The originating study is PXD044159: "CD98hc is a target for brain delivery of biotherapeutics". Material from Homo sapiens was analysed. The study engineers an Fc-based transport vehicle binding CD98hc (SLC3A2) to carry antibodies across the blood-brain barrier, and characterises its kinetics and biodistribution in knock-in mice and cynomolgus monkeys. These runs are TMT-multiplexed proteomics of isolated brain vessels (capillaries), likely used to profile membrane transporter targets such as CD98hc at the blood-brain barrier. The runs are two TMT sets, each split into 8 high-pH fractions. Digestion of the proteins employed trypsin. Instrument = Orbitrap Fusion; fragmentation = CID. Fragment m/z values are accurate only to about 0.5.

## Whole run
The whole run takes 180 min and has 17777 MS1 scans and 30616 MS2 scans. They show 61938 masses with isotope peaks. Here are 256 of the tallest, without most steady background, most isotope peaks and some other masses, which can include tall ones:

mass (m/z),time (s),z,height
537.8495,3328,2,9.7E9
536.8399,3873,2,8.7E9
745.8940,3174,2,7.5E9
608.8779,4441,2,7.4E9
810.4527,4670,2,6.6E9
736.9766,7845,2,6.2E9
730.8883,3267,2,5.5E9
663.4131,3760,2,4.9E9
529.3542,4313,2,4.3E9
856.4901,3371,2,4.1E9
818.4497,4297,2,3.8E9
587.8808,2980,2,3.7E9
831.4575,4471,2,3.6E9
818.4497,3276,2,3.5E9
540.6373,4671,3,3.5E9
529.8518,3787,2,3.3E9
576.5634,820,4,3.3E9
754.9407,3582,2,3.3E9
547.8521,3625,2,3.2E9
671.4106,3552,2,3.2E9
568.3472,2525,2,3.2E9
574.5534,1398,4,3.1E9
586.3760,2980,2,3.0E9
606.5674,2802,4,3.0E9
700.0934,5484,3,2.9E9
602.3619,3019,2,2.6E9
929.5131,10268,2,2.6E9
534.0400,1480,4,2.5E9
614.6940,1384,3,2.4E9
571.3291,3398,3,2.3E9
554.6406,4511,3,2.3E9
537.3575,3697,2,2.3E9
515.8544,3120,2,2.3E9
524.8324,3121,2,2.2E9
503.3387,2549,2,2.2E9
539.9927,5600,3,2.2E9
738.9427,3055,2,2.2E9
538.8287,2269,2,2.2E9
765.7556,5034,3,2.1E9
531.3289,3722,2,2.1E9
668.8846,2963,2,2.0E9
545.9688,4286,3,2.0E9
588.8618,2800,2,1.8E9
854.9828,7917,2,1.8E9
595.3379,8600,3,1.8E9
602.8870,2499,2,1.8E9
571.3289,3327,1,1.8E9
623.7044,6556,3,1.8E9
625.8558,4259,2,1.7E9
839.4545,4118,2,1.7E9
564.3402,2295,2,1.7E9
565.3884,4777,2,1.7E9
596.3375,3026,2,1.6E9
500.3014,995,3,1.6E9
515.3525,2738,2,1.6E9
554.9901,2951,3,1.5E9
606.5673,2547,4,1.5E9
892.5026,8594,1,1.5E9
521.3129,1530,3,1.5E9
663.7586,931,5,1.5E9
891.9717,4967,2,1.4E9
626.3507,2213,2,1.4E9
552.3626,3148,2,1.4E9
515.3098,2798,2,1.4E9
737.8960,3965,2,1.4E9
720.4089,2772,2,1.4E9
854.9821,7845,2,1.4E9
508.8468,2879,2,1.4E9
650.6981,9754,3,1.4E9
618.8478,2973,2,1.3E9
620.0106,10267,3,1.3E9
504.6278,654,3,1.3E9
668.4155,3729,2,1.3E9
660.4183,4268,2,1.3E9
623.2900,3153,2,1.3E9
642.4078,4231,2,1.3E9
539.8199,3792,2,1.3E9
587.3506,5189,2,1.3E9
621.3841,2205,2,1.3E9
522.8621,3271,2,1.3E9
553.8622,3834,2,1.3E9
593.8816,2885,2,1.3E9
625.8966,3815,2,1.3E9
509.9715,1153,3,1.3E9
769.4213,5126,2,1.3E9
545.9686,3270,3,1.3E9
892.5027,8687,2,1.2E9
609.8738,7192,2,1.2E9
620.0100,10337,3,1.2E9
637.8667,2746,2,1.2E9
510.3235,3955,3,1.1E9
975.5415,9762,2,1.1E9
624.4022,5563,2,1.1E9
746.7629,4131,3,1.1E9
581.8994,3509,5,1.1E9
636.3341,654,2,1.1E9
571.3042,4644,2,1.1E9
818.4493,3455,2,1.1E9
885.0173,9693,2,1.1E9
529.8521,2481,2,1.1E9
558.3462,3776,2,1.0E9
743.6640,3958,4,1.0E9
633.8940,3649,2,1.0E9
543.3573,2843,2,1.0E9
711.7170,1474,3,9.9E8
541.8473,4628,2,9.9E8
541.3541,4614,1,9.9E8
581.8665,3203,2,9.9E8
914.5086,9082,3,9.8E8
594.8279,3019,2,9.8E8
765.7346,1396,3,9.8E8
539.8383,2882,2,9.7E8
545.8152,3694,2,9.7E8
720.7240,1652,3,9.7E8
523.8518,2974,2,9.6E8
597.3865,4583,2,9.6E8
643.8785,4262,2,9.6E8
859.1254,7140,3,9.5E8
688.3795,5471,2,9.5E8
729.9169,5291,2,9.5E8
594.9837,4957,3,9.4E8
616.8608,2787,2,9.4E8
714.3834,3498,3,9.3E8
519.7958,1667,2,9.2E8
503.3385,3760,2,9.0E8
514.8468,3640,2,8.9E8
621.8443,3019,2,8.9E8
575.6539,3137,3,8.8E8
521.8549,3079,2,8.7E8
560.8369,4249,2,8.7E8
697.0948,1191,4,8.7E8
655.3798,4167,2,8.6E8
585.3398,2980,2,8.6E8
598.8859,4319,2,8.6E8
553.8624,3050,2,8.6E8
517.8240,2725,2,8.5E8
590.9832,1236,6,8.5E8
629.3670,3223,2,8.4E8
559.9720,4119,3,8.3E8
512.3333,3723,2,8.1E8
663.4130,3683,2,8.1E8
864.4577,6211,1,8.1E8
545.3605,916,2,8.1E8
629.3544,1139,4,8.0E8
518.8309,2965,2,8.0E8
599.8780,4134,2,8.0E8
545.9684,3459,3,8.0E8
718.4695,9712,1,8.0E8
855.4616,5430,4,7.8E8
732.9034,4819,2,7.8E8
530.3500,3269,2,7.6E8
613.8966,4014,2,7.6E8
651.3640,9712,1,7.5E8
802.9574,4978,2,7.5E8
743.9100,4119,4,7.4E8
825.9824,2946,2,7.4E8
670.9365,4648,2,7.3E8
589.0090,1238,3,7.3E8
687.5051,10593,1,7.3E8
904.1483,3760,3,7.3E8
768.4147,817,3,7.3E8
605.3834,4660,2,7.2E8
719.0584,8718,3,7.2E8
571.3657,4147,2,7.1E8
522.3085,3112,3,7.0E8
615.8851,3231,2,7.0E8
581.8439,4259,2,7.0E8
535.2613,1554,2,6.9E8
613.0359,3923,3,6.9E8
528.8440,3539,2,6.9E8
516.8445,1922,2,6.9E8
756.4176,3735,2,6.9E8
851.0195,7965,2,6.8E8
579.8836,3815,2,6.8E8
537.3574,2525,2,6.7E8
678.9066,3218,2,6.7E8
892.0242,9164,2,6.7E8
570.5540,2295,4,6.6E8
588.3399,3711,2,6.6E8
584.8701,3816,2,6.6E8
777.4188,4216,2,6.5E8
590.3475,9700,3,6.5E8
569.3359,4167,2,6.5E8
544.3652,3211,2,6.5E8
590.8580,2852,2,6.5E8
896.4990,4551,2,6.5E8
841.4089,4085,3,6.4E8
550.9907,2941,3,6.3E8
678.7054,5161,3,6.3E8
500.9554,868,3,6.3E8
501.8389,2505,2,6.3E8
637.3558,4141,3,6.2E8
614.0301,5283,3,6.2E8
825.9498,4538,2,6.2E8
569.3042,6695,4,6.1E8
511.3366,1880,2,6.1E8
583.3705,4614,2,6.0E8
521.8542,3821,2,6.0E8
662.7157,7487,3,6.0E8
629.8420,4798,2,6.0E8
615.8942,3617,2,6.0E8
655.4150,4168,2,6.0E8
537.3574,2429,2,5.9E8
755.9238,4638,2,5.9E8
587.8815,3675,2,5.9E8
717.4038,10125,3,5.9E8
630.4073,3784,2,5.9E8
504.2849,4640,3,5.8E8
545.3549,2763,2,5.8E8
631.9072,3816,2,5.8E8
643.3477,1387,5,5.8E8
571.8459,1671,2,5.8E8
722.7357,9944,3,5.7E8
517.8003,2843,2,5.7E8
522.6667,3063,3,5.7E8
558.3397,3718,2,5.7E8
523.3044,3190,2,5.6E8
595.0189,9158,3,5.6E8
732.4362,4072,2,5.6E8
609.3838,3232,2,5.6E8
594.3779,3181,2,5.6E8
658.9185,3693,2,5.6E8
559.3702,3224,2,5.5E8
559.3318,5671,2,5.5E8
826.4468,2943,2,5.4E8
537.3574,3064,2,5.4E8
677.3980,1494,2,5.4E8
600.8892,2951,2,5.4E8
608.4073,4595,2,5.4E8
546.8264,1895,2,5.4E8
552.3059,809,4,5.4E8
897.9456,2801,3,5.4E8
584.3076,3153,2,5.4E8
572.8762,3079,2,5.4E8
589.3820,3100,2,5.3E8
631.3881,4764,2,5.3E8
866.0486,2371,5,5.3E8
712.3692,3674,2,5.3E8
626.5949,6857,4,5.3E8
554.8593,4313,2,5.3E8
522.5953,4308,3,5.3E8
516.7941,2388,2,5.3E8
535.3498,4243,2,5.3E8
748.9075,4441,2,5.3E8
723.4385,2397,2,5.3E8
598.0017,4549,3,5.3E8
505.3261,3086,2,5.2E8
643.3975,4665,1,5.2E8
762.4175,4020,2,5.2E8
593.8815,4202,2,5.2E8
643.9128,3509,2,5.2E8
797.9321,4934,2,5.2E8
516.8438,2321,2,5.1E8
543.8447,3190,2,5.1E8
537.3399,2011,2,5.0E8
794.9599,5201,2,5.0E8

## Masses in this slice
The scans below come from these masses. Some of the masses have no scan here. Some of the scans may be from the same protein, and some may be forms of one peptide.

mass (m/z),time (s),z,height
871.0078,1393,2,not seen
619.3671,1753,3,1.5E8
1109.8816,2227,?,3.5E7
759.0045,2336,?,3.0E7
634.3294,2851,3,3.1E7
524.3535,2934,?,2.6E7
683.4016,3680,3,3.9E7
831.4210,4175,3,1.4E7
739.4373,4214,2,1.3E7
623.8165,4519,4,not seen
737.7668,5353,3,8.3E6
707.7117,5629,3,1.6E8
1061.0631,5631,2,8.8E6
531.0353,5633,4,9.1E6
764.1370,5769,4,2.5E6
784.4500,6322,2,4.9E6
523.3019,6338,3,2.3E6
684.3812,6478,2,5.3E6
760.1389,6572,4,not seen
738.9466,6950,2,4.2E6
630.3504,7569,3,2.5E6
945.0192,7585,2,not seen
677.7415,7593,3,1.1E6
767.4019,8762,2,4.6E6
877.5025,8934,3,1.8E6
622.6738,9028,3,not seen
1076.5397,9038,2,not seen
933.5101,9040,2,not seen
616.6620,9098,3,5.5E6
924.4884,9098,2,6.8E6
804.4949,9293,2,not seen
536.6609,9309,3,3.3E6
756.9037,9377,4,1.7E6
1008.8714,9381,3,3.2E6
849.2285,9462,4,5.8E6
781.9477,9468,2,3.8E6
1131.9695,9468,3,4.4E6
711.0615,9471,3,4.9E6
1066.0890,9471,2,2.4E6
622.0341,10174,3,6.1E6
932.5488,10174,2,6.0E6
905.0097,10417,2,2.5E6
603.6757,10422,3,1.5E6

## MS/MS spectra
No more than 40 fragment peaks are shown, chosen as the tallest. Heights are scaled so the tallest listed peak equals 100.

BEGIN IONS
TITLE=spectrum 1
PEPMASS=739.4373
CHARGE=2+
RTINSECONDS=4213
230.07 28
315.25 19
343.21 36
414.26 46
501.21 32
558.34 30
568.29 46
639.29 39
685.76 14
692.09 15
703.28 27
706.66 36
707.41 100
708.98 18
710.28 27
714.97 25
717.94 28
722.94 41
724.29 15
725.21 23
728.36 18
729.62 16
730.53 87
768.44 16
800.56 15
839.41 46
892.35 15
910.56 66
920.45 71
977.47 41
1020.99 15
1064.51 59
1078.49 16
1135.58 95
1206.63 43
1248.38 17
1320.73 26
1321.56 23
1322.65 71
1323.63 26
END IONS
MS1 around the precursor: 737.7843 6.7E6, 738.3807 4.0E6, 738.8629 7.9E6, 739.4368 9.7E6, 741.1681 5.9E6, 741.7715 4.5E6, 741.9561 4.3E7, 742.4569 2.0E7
Peak annotations: y12 1135.58, precursor-H2O++ 730.53, y9 920.45, b8 910.56, y11 1064.51, b2 414.26, b7 839.41, y5 568.29, b11 1206.63, y10 977.47, y6 639.29, b1 343.21, b3 501.21, b4 558.34, y7 710.28, a1 315.25, b6 768.44, b10 1078.49
Interpretation: (+229.16)-LASGPLAAPAQPR
Match probability: 99%
Also possible: -

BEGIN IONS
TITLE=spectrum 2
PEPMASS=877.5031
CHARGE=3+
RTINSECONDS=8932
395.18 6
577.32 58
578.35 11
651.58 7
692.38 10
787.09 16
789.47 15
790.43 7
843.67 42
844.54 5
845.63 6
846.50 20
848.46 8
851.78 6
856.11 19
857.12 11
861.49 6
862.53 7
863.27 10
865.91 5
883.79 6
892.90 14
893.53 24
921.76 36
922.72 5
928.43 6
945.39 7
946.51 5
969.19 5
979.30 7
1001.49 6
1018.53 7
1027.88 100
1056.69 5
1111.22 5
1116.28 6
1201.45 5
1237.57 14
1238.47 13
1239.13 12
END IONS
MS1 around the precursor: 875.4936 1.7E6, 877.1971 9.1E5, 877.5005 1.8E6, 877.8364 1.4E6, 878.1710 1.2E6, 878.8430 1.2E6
Peak annotations: b18++ 1027.88, y4 577.32, b14++ 843.67, b16++ 921.76, y7 846.50, b13++ 787.09, y6 789.47, b15++ 892.90, y4 isotope 578.35, y5 692.38, b6 862.53, y6 isotope 790.43, b10++ 651.58, y8 945.39, y8-NH3 928.43, y6++ 395.18, y20++ 1116.28
Interpretation: (+229.16)-GLTFTLRPGEVTALVGPN(+0.98)GSGK(+229.16)
Match probability: 90%
Also possible: -

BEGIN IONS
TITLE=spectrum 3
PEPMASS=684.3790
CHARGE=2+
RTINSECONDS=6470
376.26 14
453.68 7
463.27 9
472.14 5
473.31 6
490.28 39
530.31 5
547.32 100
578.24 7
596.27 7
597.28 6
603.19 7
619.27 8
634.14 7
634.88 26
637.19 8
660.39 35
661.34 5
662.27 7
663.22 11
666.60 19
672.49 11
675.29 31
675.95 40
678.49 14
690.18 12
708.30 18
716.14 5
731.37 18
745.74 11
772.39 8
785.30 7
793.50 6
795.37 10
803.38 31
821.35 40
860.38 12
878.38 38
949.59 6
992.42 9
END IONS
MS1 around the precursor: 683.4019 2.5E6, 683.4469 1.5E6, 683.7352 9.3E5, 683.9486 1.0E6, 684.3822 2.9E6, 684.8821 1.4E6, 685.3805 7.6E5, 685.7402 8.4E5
Peak annotations: y3 547.32, b8 821.35, y2 490.28, b9 or y6 878.38, y4 660.39, b8-H2O 803.38, precursor-H2O++ 675.29, b7 708.30, y5 731.37, y1 376.26, b7-H2O 690.18, b9-H2O 860.38, b10 992.42, b6-H2O 619.27, b6 637.19, y2-NH3 473.31, y7 949.59, y3-NH3 530.31, y4 isotope 661.34, b5-H2O 472.14
Interpretation: SSIMAFAIGNK(+229.16)
Match probability: 99%
Also possible: -

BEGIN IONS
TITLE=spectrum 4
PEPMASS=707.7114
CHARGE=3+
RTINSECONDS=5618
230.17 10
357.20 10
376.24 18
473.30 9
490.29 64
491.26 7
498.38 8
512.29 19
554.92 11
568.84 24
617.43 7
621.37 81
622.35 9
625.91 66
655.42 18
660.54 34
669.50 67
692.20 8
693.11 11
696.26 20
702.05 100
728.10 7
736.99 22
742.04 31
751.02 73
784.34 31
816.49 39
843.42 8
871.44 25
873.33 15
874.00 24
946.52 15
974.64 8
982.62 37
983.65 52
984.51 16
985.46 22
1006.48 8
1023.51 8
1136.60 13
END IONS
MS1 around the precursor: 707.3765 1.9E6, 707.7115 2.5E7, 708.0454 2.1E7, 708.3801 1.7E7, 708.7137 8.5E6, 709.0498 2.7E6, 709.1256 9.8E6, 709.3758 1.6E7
Peak annotations: precursor-H2O+++ 702.05, y3 621.37, b10++ 751.02, b9++ 669.50, b8++ 625.91, y2 490.29, b11++ 816.49, b9-H2O++ 660.54, y4 784.34, b10-H2O++ 742.04, y5 871.44, b7++ 568.84, y6 985.46, b6++ 512.29, y1 376.24, b12++ 873.33, b7 1136.60, b4++ 357.20, y3 isotope 622.35, y2-NH3 473.30, b6-NH3 1006.48, b5-NH3 843.42, b6 1023.51, y2 isotope 491.26
Interpretation: (+229.16)-TRPEFYLNSYMNK(+229.16)
Match probability: 99%
Also possible: -

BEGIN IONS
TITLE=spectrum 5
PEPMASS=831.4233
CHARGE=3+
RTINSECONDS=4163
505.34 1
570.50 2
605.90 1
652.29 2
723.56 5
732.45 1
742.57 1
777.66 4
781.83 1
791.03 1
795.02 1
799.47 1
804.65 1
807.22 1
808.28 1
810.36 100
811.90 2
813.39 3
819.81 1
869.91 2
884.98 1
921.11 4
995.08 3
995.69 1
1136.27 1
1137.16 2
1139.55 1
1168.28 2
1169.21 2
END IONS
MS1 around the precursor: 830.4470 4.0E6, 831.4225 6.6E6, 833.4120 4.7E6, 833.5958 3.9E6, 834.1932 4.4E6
Peak annotations: y16++ 921.11, y6 813.39
Interpretation: (+229.16)-M(+15.99)QFPMEMAAAP(+15.99)GRP(+15.99)GPP(+15.99)GK(+229.16)
Match probability: 30%
Also possible: anything else (confidence 70%)

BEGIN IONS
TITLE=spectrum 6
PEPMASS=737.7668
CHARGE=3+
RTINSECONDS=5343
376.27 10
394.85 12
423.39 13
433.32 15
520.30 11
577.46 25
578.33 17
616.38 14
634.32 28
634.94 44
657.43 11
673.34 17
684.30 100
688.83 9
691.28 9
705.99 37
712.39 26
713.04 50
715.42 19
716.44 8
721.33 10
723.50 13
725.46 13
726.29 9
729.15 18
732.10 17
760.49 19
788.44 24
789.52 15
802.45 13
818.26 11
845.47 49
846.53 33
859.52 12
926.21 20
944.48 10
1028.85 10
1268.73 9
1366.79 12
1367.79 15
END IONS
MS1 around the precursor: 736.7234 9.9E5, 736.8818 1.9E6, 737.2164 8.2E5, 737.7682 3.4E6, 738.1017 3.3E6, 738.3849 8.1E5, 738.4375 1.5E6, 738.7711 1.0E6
Against scan 2, this peptide measures about 419.21 Da lighter. Recurring here: scan 2's y4 and y6++. Shifted by that mass, divided by the ion's charge: scan 2's b14++ to 634.32 (b10++ here), b16++ to 712.39 (b12++ here), b18++ to 818.26 (b14++ here).
Peak annotations: b11++ 684.30, y7 845.47, b10++ 634.32, b12++ 712.39, y4 577.46, y6 788.44, y5-H2O 673.34, precursor-H2O+++ 732.10, y2 433.32, y6 isotope 789.52, y7++ 423.39, y6++ 394.85, b11 1366.79, b14++ 818.26, y3 520.30, y8 944.48, y1 376.27, y5 691.28
Interpretation: (+229.16)-TLRPGEVTALVGPNGSGK(+229.16)
Match probability: 99%
Also possible: -

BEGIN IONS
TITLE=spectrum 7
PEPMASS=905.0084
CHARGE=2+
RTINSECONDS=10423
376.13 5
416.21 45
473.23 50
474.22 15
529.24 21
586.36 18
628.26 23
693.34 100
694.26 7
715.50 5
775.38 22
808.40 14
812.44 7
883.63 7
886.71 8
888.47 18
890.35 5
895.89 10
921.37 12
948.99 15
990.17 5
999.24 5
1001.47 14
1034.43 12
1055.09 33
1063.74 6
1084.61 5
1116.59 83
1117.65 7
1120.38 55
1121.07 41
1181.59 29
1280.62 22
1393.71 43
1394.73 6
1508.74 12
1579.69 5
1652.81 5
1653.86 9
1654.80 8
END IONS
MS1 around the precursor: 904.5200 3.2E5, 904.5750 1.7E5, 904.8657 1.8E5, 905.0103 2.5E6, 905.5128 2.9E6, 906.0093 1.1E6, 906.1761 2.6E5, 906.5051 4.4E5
Peak annotations: y6 693.34, b8 1116.59, b2 416.21, y12 1393.71, y10 1181.59, b4 628.26, b5 775.38, y11 1280.62, b3 529.24, b6 888.47, y7 808.40, b7 1001.47, y13 1508.74, y9 1034.43, y8 921.37, precursor-H2O++ 895.89, y6 isotope 694.26, b8 isotope 1117.65, y12 isotope 1394.73
Interpretation: (+229.16)-ADIVFLLDGSINFR
Match probability: 99%
Also possible: -

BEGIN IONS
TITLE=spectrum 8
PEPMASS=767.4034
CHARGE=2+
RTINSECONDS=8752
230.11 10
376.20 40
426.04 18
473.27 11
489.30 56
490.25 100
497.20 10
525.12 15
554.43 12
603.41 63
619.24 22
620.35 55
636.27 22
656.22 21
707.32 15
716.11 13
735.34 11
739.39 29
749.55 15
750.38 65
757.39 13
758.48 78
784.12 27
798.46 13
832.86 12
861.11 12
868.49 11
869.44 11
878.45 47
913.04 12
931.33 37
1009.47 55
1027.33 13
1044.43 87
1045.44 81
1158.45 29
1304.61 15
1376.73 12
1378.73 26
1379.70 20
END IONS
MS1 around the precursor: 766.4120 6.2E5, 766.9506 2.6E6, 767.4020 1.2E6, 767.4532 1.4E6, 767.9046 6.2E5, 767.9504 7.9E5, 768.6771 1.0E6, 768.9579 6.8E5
Peak annotations: y2 490.25, b8 1044.43, precursor-H2O++ 758.48, y4 750.38, y3 603.41, y6 1009.47, y5 878.45, y1 376.20, b7 931.33, b9 1158.45, b6 784.12, y8++ 636.27, b5 656.22, b3 426.04, b4 525.12, b8-NH3 1027.33, y2-NH3 473.27, a4 497.20
Interpretation: FDYVMQFLNK(+229.16)
Match probability: 99%
Also possible: -

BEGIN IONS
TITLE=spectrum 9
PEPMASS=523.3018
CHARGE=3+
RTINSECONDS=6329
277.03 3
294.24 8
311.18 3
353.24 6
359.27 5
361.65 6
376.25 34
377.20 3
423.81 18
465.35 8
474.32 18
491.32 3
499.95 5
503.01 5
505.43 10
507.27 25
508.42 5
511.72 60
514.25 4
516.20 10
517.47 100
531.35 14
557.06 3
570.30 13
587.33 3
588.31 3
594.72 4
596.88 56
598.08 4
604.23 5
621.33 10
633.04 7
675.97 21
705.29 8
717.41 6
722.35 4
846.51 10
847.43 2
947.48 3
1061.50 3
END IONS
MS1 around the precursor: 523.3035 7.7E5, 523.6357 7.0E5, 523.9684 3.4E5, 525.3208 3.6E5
Peak annotations: precursor-H2O+++ 517.47, b8++ 596.88, y1 376.25, y2 507.27, b5++ 423.81, b6++ 474.32, b7++ 531.35, b3 570.30, b5 846.51, y3 621.33, y4-NH3 705.29, b6-H2O++ 465.35, y4++ 361.65, b4 717.41, y2 isotope 508.42, y6++ 499.95, y4 722.35, b7 1061.50, y1 isotope 377.20, b6 947.48, y3++ 311.18, b5 isotope 847.43
Interpretation: (+229.16)-LVQFETNMK(+229.16)
Match probability: 99%
Also possible: -

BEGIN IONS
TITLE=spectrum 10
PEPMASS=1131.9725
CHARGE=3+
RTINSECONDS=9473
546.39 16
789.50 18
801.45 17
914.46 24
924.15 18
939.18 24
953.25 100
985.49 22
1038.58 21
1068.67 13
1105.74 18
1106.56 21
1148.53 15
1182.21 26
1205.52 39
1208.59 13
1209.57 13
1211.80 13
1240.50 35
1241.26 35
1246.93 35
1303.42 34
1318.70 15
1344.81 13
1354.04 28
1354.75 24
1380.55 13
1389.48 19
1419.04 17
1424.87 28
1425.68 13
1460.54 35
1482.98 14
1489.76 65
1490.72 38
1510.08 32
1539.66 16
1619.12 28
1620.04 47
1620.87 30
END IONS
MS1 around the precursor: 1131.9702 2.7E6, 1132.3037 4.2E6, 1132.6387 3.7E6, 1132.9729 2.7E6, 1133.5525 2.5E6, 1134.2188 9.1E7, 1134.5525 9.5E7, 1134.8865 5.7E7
Peak annotations: b13++ 953.25, y12 1489.76, b9 or y18++ 1205.52, y12 isotope 1490.72, b18++ 1246.93, y19++ 1240.50, b23++ 1460.54, b19++ 1303.42, b24++ 1510.08, b22++ 1424.87, b17++ 1182.21, b6 914.46, y21++ 1354.75, b7 985.49, y15++ 1038.58, b21++ 1389.48, y13++ 924.15, y6 789.50, b5 801.45, y22++ 1419.04, y3 546.39, y24++ 1539.66, b8 1148.53, b10 1318.70, y23++ 1482.98, b20-H2O++ 1344.81
Interpretation: (+229.16)-SLQENIAYGLTQK(+229.16)PTMEEITAAAVK(+229.16)
Match probability: 99%
Also possible: -

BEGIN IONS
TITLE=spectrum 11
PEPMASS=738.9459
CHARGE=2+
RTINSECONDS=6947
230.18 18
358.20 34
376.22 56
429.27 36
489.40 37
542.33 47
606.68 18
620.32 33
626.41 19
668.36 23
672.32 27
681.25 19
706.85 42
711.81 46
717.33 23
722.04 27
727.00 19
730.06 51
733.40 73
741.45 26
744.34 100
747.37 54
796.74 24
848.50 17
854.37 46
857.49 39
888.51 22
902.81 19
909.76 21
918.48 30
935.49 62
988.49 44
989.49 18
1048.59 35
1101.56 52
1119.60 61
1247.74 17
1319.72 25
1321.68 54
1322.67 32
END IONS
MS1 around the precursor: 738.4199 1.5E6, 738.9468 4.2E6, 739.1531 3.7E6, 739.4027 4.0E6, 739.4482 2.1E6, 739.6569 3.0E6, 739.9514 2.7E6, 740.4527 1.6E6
Peak annotations: b5 744.34, y4 733.40, y6 935.49, y8 1119.60, y1 376.22, b8 1101.56, precursor-H2O++ 730.06, b3 542.33, b7 988.49, b6 857.49, y2 489.40, b2 429.27, y7 1048.59, b1 358.20, y3 620.32, y6-NH3 918.48, b7 isotope 989.49, y5 848.50
Interpretation: (+229.16)-QALSDLMIK(+229.16)
Match probability: 99%
Also possible: -

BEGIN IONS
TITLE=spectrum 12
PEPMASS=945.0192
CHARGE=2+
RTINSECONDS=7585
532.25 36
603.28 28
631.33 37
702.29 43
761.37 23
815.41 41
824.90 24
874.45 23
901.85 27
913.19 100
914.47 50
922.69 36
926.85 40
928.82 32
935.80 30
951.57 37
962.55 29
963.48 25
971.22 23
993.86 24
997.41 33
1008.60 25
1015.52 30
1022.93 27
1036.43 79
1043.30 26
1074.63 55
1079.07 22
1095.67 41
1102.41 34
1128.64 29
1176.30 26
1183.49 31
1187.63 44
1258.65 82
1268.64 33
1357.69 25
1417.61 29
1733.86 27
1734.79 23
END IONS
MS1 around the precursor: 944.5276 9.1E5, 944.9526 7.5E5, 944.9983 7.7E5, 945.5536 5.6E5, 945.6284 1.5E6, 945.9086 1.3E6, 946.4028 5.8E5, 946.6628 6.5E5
Peak annotations: y12 1258.65, y10 1074.63, y11 1187.63, b5 702.29, b6 815.41, b4 631.33, b3 532.25, b11-H2O 1268.64, b8 1015.52, precursor-H2O++ 935.80, b12 1417.61, b9 1128.64, y5 603.28, y13 1357.69, y8 874.45, y7 761.37
Interpretation: (+229.16)-SSQVAIEALSAMPTVR
Match probability: 99%
Also possible: -

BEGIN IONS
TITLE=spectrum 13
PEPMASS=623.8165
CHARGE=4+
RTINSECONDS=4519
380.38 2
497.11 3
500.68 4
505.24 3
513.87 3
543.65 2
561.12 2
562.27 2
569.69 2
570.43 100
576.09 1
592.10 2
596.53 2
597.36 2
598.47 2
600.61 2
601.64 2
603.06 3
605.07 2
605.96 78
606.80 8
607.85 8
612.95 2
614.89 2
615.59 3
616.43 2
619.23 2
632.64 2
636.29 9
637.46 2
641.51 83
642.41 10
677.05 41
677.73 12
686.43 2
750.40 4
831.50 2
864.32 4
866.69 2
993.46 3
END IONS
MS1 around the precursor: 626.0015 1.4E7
Peak annotations: y9++ 570.43, y11++ 641.51, y10++ 605.96, y12++ 677.05, b10++ 677.73, b3 636.29, y13+++ 500.68, y13++ 750.40, b5 864.32, b6 993.46, y8++ 513.87, b3 isotope 637.46
Interpretation: (+229.16)-MQFPMEM(+15.99)AAAP(+15.99)GRP(+15.99)GPP(+15.99)GK(+229.16)
Match probability: 30%
Also possible: anything else (confidence 70%)

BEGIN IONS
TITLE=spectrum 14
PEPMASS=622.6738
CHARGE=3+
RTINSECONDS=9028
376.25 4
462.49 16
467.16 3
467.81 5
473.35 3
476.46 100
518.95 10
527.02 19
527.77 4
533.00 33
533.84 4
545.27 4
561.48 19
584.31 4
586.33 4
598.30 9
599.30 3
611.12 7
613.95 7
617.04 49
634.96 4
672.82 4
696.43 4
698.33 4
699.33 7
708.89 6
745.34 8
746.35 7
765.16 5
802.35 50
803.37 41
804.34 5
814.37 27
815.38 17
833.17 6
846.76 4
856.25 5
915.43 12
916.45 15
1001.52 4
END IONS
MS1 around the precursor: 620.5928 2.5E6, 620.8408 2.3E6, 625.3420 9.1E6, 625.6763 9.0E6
Peak annotations: b6++ 476.46, y6 802.35, b7++ 533.00, b5 814.37, y8++ 527.02, b8++ 561.48, b5 isotope 815.38, y7 915.43, y4 598.30, y5 745.34, b4 699.33, b9++ 634.96, b3 586.33, y9++ 584.31, y4 isotope 599.30
Interpretation: (+229.16)-IENIDHLGFFIYR
Match probability: 99%
Also possible: -

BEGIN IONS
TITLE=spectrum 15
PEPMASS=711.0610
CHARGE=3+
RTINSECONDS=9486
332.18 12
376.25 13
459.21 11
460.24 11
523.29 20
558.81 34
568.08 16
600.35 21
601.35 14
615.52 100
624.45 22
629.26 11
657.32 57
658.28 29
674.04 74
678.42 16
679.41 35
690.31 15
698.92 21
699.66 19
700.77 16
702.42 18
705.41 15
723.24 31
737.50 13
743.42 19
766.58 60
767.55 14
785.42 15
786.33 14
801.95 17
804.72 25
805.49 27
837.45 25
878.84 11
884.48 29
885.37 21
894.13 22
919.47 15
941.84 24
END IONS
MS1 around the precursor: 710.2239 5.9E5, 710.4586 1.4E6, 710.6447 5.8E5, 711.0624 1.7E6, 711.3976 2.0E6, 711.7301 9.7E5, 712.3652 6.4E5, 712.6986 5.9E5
Peak annotations: b9-H2O++ 615.52, b10++ 674.04, b12++ 766.58, y7 657.32, y7 isotope 658.28, y9 884.48, b15++ 894.13, b9++ 624.45, y6 600.35, b6 919.47, precursor-H2O+++ 705.41, b4-NH3 690.31, y8 785.42
Interpretation: (+229.16)-GYQEVIQSIVQGPGTLGR
Match probability: 90%
Also possible: -

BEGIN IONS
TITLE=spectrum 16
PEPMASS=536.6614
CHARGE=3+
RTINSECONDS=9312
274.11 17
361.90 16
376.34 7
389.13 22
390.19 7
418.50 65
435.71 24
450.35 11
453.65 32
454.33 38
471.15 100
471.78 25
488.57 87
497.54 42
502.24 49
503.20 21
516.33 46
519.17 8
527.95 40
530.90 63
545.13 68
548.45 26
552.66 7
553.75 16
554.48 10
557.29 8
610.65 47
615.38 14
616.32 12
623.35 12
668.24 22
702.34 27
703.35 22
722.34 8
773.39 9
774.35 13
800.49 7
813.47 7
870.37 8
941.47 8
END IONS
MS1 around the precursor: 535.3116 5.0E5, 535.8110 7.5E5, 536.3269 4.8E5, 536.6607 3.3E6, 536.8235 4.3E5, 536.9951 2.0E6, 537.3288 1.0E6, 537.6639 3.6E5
Peak annotations: b5++ 418.50, precursor-H2O+++ 530.90, y4 502.24, b9++ 610.65, b7++ 497.54, b6++ 453.65, y6 702.34, y3 389.13, b10++ 668.24, y4 isotope 503.20, y2 274.11, b4++ 361.90, b8++ 553.75, y5 615.38, y7 773.39, b4 722.34, y3 isotope 390.19
Interpretation: (+229.16)-HILELASILDVR
Match probability: 99%
Also possible: -

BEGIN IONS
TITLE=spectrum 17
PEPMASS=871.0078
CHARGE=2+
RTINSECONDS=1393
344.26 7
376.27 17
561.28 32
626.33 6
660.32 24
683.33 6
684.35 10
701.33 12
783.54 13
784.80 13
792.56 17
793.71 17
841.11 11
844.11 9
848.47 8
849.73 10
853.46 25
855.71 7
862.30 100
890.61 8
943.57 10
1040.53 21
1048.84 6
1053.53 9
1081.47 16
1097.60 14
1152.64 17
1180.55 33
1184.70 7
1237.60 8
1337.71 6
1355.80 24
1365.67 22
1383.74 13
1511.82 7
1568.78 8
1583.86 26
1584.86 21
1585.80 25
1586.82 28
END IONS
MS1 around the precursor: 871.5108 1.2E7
Peak annotations: precursor-H2O++ 862.30, b10 1180.55, y3 561.28, y12 1355.80, y4 660.32, b12 1365.67, y8 1040.53, y1 376.27, a10 1152.64, b9 1081.47, y9 1097.60, b5 701.33, y7 943.57, b5-NH3 684.35, a9 1053.53, b11 1237.60, y10 1184.70, b4-H2O 626.33, b5-H2O 683.33
Interpretation: (+229.16)-RGNSGPP(+15.99)GIVGQK(+229.16)
Match probability: 70%
Also possible: anything else (confidence 30%)

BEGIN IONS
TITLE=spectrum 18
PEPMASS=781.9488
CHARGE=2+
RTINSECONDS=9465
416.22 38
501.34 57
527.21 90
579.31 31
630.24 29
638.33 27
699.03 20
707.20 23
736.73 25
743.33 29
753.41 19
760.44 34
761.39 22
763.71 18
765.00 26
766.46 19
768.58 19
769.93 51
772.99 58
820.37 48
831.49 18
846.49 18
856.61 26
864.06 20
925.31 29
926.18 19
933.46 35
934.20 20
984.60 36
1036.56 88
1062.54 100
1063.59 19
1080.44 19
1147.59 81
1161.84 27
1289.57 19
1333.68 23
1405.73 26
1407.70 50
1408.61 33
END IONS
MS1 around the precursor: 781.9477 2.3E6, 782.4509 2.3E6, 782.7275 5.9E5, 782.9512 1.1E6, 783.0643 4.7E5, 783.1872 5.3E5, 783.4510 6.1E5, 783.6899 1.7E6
Peak annotations: b6 1062.54, y9 1147.59, precursor-H2O++ 772.99, y4 501.34, b4 820.37, b1 416.22, y8 984.60, b5 933.46, b2 579.31, y6 743.33, y5 630.24, y7 856.61, b3 707.20, b6 isotope 1063.59, b8 1289.57
Interpretation: (+229.16)-WYQLLEVQVR
Match probability: 99%
Also possible: -

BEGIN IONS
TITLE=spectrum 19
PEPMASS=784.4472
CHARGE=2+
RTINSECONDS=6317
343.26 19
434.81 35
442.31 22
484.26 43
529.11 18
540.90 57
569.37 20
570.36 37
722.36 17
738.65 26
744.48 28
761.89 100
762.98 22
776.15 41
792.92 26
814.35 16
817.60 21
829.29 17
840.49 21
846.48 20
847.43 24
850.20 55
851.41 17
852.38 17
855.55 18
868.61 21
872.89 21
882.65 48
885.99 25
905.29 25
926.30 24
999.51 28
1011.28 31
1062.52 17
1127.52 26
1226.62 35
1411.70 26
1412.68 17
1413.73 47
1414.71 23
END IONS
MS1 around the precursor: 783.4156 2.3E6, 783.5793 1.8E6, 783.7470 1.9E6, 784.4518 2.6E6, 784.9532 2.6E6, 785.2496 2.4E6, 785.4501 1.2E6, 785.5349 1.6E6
Same neutral mass as scan 9, in a different charge state and at about the same time. The peaks in common include scan 9's b3, b5 and y4.
Peak annotations: b3 570.36, b2 442.31, b5 846.48, b1 343.26, y4 722.36
Interpretation: (+229.16)-LVQFETNMK(+229.16)
Match probability: 90%
Also possible: -

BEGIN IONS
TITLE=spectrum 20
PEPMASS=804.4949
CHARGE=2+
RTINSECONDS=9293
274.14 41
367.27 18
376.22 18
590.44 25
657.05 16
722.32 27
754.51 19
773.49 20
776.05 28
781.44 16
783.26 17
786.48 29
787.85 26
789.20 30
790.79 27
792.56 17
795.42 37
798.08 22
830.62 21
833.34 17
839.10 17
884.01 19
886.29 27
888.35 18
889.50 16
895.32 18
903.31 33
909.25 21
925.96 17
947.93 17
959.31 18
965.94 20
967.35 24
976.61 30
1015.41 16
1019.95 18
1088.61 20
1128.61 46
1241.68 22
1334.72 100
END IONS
Same neutral mass as scan 16, at another charge and at about the same time. Recurring here: scan 16's b4, y2 and y7.
Peak annotations: b10 1334.72, y10 1128.61, y2 274.14, precursor-H2O++ 795.42, b4 722.32, y11 1241.68, y7 773.49, b8-H2O 1088.61, b1 367.27, y9 1015.41
Interpretation: (+229.16)-HILELASILDVR
Match probability: 90%
Also possible: -

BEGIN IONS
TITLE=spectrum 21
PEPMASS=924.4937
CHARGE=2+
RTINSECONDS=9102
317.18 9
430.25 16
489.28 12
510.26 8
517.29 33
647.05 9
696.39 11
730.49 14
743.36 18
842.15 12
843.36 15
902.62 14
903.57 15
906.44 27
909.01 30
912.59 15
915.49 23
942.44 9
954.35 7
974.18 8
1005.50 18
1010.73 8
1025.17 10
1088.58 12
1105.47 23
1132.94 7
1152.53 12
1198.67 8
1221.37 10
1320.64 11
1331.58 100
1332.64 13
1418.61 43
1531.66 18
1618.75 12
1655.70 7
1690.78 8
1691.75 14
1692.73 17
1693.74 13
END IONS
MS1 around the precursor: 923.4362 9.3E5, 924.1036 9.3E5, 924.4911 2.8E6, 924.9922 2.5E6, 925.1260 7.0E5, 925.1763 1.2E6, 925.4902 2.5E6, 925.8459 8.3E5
Peak annotations: y11 1331.58, y12 1418.61, b3 517.29, b6 906.44, precursor-H2O++ 915.49, y9 1105.47, b5 743.36, y13 1531.66, b7 1005.50, b2 430.25, y7 843.36, y11 isotope 1332.64, b8 1152.53, a3 489.28, y6 696.39, b10-H2O 1320.64, b1 317.18, y8 942.44, y4 510.26, b13-H2O 1655.70
Interpretation: (+229.16)-SLSPEYVFSVSTFR
Match probability: 99%
Also possible: -

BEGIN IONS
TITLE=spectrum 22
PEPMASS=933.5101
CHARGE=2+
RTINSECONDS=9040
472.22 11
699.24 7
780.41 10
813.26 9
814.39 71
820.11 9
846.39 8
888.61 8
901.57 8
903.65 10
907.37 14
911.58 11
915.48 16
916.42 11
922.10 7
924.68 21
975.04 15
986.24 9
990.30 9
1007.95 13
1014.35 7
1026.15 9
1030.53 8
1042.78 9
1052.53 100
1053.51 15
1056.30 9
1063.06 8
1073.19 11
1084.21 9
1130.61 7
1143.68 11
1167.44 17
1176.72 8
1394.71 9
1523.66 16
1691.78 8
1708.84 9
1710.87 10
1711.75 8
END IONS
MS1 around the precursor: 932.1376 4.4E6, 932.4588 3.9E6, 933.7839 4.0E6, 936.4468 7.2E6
The same neutral mass as scan 14, at another charge and at about the same time. Shared peaks include scan 14's b4, b5 and y7.
Peak annotations: y8 1052.53, b5 814.39, precursor-H2O++ 924.68, y9 1167.44, y7 915.48, y12 1523.66, y8 isotope 1053.51, b2 472.22, y7 isotope 916.42, y11 1394.71, b12++ 846.39, b12 1691.78, b4 699.24
Interpretation: (+229.16)-IENIDHLGFFIYR
Match probability: 99%
Also possible: -

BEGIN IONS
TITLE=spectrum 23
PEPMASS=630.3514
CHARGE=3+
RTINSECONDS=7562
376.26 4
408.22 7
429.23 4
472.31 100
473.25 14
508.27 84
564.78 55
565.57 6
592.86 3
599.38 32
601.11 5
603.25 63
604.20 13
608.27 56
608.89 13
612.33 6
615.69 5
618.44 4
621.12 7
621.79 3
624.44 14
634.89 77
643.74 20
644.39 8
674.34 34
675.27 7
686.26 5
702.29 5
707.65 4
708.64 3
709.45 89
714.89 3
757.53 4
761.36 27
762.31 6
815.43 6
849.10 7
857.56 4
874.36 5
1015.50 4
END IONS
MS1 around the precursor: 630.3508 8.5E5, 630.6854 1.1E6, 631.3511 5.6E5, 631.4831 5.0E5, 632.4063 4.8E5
The same neutral mass as scan 12, at another charge and at about the same time. Shared peaks include scan 12's b5, b6, b8, y5, y7 and y8.
Peak annotations: y4 472.31, b12++ 709.45, b8++ 508.27, b11-H2O++ 634.89, y5 603.25, b10++ 608.27, b9++ 564.78, y6 674.34, b10-H2O++ 599.38, y7 761.36, b11++ 643.74, precursor-H2O+++ 624.44, y5 isotope 604.20, y6 isotope 675.27, b6 815.43, y7 isotope 762.31, y8 874.36, b5 702.29, a2 376.26, b8 1015.50
Interpretation: (+229.16)-SSQVAIEALSAMPTVR
Match probability: 99%
Also possible: -

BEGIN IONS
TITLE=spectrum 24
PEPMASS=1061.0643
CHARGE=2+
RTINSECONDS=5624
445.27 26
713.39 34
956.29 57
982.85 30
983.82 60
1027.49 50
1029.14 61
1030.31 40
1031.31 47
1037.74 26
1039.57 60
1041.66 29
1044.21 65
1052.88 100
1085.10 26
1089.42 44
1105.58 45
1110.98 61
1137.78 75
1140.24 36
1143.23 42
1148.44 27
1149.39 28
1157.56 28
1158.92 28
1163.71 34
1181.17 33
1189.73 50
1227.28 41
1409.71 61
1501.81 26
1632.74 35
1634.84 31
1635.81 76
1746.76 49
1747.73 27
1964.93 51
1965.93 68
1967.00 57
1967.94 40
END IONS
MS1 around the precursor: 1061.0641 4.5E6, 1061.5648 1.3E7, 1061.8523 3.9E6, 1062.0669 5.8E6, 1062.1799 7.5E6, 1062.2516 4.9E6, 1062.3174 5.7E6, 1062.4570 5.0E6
Peak annotations: precursor-NH3++ 1052.88, b4 713.39, y11 1634.84
Interpretation: (+229.16)-TRPEFYLNSYMNK(+229.16)
Match probability: 60%
Also possible: (+229.16)-DMQMVFVSLGAPRRER (confidence 10%); anything else (confidence 30%)
Another sequence also explains some of the peaks.

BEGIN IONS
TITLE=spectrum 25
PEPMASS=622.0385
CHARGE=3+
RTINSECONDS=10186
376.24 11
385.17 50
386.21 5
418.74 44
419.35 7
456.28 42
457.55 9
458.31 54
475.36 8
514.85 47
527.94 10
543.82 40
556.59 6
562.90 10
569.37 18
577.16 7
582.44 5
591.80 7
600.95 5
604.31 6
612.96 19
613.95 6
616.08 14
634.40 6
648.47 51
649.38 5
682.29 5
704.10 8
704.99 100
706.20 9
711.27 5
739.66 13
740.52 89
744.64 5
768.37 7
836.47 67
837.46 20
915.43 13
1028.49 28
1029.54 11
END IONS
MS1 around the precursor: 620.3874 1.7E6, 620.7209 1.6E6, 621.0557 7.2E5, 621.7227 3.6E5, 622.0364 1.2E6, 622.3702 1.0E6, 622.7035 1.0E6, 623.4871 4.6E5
Peak annotations: b12++ 704.99, b13++ 740.52, y8 836.47, b7++ 458.31, b11++ 648.47, y3 385.17, b8++ 514.85, y8++ 418.74, y4 456.28, b8 1028.49, y8 isotope 837.46, y5 569.37, precursor-H2O+++ 616.08, b7 915.43, b8 isotope 1029.54, y9++ 475.36, b10++ 591.80, y11++ 577.16, b6 768.37, b5 711.27, y3 isotope 386.21, b4 582.44, y6 682.29
Interpretation: (+229.16)-AAPLQ(+0.98)GM(+15.99)LPGLLAPLR
Match probability: 95%
Also possible: -

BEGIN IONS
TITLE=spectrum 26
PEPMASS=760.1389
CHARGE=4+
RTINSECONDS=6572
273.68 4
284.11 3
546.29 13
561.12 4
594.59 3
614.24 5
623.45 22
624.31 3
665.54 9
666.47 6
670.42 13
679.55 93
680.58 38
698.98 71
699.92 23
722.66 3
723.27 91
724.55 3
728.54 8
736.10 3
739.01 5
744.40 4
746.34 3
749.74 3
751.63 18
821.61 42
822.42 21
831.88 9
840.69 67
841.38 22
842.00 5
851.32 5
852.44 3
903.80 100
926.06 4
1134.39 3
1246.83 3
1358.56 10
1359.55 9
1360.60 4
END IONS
Peak annotations: y12++ 698.98, y15++ 840.69, b15++ 821.61, b11++ 623.45, y3 546.29, b12 1358.56, b12 isotope 1359.55, y15-NH3++ or y15-H2O++ 831.88, b6 744.40, y3++ 273.68, b24++ 1246.83, y13-H2O++ 746.34
Interpretation: (+229.16)-MGATGPMGQQGIP(+15.99)GIP(+15.99)GPP(+15.99)GPMGQP(+15.99)GK(+229.16)
Match probability: 30%
Also possible: (+229.16)-MGATGPMGQQGIP(+15.99)GIP(+15.99)GPPGPM(+15.99)GQP(+15.99)GK(+229.16) (confidence 5%); anything else (confidence 65%)
The site of the modification is ambiguous.

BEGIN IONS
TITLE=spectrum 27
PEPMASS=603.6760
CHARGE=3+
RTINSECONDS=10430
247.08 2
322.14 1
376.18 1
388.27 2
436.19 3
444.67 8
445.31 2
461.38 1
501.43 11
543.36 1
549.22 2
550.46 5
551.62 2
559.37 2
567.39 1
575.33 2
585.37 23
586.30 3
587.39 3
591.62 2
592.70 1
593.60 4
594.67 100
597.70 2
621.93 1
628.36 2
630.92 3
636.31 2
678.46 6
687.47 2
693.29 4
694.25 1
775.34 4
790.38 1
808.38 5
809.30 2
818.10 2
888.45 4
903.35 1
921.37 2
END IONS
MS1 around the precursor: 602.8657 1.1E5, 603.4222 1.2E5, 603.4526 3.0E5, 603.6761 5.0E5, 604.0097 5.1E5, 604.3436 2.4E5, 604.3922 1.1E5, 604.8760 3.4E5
Same neutral mass as scan 7, in a different charge state and at about the same time. Shared peaks include that scan's b4, b5, b6, y6 and y7.
Peak annotations: b7++ 501.43, b11-H2O++ 678.46, y7 808.38, y6 693.29, b6 888.45, b5 775.34, y3 436.19, b10++ 630.92, b11++ 687.47, b4 628.36, b13++ 818.10, y4 549.22, y7 isotope 809.30, y6 isotope 694.25
Interpretation: (+229.16)-ADIVFLLDGSINFR
Match probability: 99%
Also possible: -

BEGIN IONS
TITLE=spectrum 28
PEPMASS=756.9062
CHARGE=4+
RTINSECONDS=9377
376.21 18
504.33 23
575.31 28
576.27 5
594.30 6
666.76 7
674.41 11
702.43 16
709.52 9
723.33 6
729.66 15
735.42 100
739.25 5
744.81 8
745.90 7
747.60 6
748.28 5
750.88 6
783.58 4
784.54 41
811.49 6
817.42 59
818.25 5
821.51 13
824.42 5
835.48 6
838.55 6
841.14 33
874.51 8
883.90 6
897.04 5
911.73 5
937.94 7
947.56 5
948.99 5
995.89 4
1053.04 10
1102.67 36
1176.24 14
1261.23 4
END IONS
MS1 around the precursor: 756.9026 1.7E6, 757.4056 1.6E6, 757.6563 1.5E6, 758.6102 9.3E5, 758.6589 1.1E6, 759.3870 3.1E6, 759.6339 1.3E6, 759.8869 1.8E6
Peak annotations: y20+++ 817.42, b18++ 1102.67, y3 or b3 575.31, y2 504.33, y1 376.21, b19++ 1176.24, y5 821.51, y4 674.41, b17++ or y17-H2O++ 1053.04, y15++ 948.99, b16++ 995.89, b21++ 1261.23
Interpretation: (+229.16)-AC(+57.02)NLDVILGFDGSRDQNVFVAQK(+229.16)
Match probability: 90%
Also possible: -

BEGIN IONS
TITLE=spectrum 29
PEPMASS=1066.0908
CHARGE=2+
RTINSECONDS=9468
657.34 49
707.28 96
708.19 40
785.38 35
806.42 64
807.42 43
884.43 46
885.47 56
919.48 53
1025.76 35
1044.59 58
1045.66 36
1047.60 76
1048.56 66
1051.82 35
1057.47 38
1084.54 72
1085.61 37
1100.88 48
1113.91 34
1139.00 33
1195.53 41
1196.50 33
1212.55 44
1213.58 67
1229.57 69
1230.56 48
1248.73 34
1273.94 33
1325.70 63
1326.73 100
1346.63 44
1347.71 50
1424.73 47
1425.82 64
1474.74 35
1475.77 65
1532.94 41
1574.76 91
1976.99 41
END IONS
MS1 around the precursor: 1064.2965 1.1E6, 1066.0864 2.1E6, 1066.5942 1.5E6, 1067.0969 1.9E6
Same neutral mass as scan 15, in a different charge state and at about the same time. Recurring here: that scan's b6, y7, y8 and y9.
Peak annotations: b4 707.28, b7 1047.60, y11 1084.54, b9-H2O 1229.57, b5 806.42, y13 1325.70, b6 919.48, y7 657.34, b9-H2O isotope 1230.56, y14 1424.73, y9 884.43, b10 1346.63, y12 1212.55, b5 isotope 807.42, b4 isotope 708.19, y11 isotope 1085.61, y8 785.38, b11 1474.74
Interpretation: (+229.16)-GYQEVIQSIVQGPGTLGR
Match probability: 90%
Also possible: -

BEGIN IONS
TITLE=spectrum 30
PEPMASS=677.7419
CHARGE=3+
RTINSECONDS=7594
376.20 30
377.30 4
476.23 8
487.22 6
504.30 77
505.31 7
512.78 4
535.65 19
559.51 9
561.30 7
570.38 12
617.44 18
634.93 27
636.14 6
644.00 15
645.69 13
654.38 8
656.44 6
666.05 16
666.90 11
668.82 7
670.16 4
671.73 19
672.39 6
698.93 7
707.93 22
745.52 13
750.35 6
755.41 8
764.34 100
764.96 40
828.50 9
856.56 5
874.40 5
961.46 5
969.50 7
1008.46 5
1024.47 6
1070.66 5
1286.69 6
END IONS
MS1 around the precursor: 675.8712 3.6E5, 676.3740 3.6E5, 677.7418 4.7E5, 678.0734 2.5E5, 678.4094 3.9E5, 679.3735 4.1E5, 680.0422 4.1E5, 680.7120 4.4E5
Peak annotations: b12++ 764.34, y2 504.30, y1 376.20, b10-H2O++ 634.93, b11++ 707.93, precursor-H2O+++ 671.73, b8++ 535.65, y3 617.44, b10++ 644.00, y4 745.52, b9-H2O++ 570.38, b13++ or a6 828.50, b5 755.41, b4 654.38, b7-H2O++ 476.23, b11-H2O++ 698.93, b7 969.50, y2 isotope 505.31, b10 1286.69, y2-NH3 487.22, b8 1070.66, y6 961.46, b6 856.56, y5 874.40, y1 isotope 377.30
Interpretation: (+229.16)-LTPITTLTSEQIQK(+229.16)
Match probability: 99%
Also possible: -

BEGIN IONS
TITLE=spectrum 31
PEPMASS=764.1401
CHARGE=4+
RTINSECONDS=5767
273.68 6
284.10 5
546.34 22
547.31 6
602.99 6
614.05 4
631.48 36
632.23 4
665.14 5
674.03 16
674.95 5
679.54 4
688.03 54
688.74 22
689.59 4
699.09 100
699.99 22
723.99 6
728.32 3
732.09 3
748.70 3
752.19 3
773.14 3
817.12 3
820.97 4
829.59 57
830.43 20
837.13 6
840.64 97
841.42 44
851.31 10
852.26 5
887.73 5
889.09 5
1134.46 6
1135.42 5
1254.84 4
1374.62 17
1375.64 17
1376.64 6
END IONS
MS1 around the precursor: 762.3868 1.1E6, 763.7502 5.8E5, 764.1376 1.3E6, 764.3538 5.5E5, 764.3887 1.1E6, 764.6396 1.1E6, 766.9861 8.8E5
Peak annotations: y12++ 699.09, y15++ 840.64, b15++ 829.59, b12++ 688.03, b11++ 631.48, y3 546.34, b12 isotope 1375.64, b12 1374.62, y4 674.03, y3 isotope 547.31, y3++ 273.68, y4 isotope 674.95, y10++ 614.05, b24++ 1254.84, b14++ 773.14
Interpretation: (+229.16)-MGATGPM(+15.99)GQQGIP(+15.99)GIP(+15.99)GPP(+15.99)GPMGQP(+15.99)GK(+229.16)
Match probability: 25%
Also possible: anything else (confidence 75%)

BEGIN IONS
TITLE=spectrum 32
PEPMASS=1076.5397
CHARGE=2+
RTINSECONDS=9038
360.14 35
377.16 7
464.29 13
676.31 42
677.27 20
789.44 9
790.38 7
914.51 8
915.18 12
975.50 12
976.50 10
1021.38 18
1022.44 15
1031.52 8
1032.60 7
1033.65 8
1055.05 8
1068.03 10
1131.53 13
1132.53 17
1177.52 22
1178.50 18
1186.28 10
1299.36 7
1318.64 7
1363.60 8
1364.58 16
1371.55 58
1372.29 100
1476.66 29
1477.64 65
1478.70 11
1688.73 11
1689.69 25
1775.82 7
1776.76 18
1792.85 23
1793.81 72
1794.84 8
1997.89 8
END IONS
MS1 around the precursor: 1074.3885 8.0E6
Peak annotations: b11 1477.64, b4 676.31, y3 360.14, y13 1476.66, b14 1792.85, y11 1177.52, b4 isotope 677.27, y11 isotope 1178.50, y9 1021.38, b8 1131.53, b2 464.29, b6 975.50, b11 isotope 1478.70, y15 1688.73, b5 789.44, y12 1363.60, y16 1775.82, b1 377.16
Interpretation: (+229.16)-FSPDLWGVSVC(+57.02)TVDGQR
Match probability: 99%
Also possible: -

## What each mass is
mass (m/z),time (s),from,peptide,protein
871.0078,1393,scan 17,(+229.16)-RGNSGPP(+15.99)GIVGQK(+229.16) (uncertain),"COL6A3, if the peptide is right"
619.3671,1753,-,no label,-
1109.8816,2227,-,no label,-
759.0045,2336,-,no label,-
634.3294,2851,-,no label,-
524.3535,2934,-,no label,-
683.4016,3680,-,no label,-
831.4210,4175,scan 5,(+229.16)-M(+15.99)QFPMEMAAAP(+15.99)GRP(+15.99)GPP(+15.99)GK(+229.16) (only a guess),"COL16A1, if the peptide is right"
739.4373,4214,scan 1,(+229.16)-LASGPLAAPAQPR,ARHGEF17
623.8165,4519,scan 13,(+229.16)-MQFPMEM(+15.99)AAAP(+15.99)GRP(+15.99)GPP(+15.99)GK(+229.16) (only a guess),"COL16A1, if the peptide is right"
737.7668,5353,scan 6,(+229.16)-TLRPGEVTALVGPNGSGK(+229.16),TAP1 (or a close relative)
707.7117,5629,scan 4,(+229.16)-TRPEFYLNSYMNK(+229.16),COL6A3
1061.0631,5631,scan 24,(+229.16)-TRPEFYLNSYMNK(+229.16) (uncertain),"COL6A3, if the peptide is right"
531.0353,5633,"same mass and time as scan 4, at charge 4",(+229.16)-TRPEFYLNSYMNK(+229.16),COL6A3
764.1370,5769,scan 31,(+229.16)-MGATGPM(+15.99)GQQGIP(+15.99)GIP(+15.99)GPP(+15.99)GPMGQP(+15.99)GK(+229.16) (only a guess),"COL16A1, if the peptide is right"
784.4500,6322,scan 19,(+229.16)-LVQFETNMK(+229.16),MTARC2
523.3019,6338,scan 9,(+229.16)-LVQFETNMK(+229.16),MTARC2
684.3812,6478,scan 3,SSIMAFAIGNK(+229.16),COL6A3
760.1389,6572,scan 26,(+229.16)-MGATGPMGQQGIP(+15.99)GIP(+15.99)GPP(+15.99)GPMGQP(+15.99)GK(+229.16) (only a guess),"COL16A1, if the peptide is right"
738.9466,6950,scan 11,(+229.16)-QALSDLMIK(+229.16),ARHGEF17
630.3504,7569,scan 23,(+229.16)-SSQVAIEALSAMPTVR,TAP1
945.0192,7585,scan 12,(+229.16)-SSQVAIEALSAMPTVR,TAP1
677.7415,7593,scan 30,(+229.16)-LTPITTLTSEQIQK(+229.16),COL6A3
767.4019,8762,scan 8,FDYVMQFLNK(+229.16),GLS
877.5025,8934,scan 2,(+229.16)-GLTFTLRPGEVTALVGPN(+0.98)GSGK(+229.16),TAP1 (or a close relative)
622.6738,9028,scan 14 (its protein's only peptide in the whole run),(+229.16)-IENIDHLGFFIYR,ITM2B (rests on one peptide)
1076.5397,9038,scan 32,(+229.16)-FSPDLWGVSVC(+57.02)TVDGQR,GLS
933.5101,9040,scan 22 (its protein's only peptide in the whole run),(+229.16)-IENIDHLGFFIYR,ITM2B (rests on one peptide)
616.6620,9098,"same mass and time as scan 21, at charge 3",(+229.16)-SLSPEYVFSVSTFR,COL6A3
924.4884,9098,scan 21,(+229.16)-SLSPEYVFSVSTFR,COL6A3
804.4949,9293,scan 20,(+229.16)-HILELASILDVR,SCAI
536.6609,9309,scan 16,(+229.16)-HILELASILDVR,SCAI
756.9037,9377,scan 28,(+229.16)-AC(+57.02)NLDVILGFDGSRDQNVFVAQK(+229.16),COL6A3
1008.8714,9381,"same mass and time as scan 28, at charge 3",(+229.16)-AC(+57.02)NLDVILGFDGSRDQNVFVAQK(+229.16),COL6A3
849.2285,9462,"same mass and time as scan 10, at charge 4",(+229.16)-SLQENIAYGLTQK(+229.16)PTMEEITAAAVK(+229.16),TAP1
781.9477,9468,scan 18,(+229.16)-WYQLLEVQVR,TAP1
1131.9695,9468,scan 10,(+229.16)-SLQENIAYGLTQK(+229.16)PTMEEITAAAVK(+229.16),TAP1
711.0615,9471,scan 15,(+229.16)-GYQEVIQSIVQGPGTLGR,ARHGEF17
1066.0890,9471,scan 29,(+229.16)-GYQEVIQSIVQGPGTLGR,ARHGEF17
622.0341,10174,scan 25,(+229.16)-AAPLQ(+0.98)GM(+15.99)LPGLLAPLR,COL6A3
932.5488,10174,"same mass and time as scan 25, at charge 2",(+229.16)-AAPLQ(+0.98)GM(+15.99)LPGLLAPLR,COL6A3
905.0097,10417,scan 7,(+229.16)-ADIVFLLDGSINFR,COL6A3
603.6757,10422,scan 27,(+229.16)-ADIVFLLDGSINFR,COL6A3

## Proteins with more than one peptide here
- Scans 1, 11, 15 and 29: 3 peptides of Rho guanine nucleotide exchange factor 17 (ARHGEF17, Q96PE2). These scans cover residues 61-73, 795-812 and 1200-1208 of its 2063 residues.
- Scans 2, 6, 10, 12, 18 and 23: 5 peptides of Antigen peptide transporter 1 (TAP1, Q03518). These scans cover residues 348-357, 363-378, 523-544 and 594-618 of its 748 residues. 2 of the peptides could also come from a close relative.
- Scans 3, 4, 7, 21, 25, 27, 28 and 30: 7 peptides of Collagen alpha-3(VI) chain (COL6A3, P12111). These scans cover residues 575-585, 610-625, 1076-1088, 1382-1395, 1405-1418, 1638-1651 and 1834-1856 of its 3177 residues. Scans 17 and 24 may belong here too.
- Scans 8 and 32: 2 peptides of Glutaminase kidney isoform, mitochondrial (GLS, O94925). These scans cover residues 256-272 and 355-364 of its 669 residues.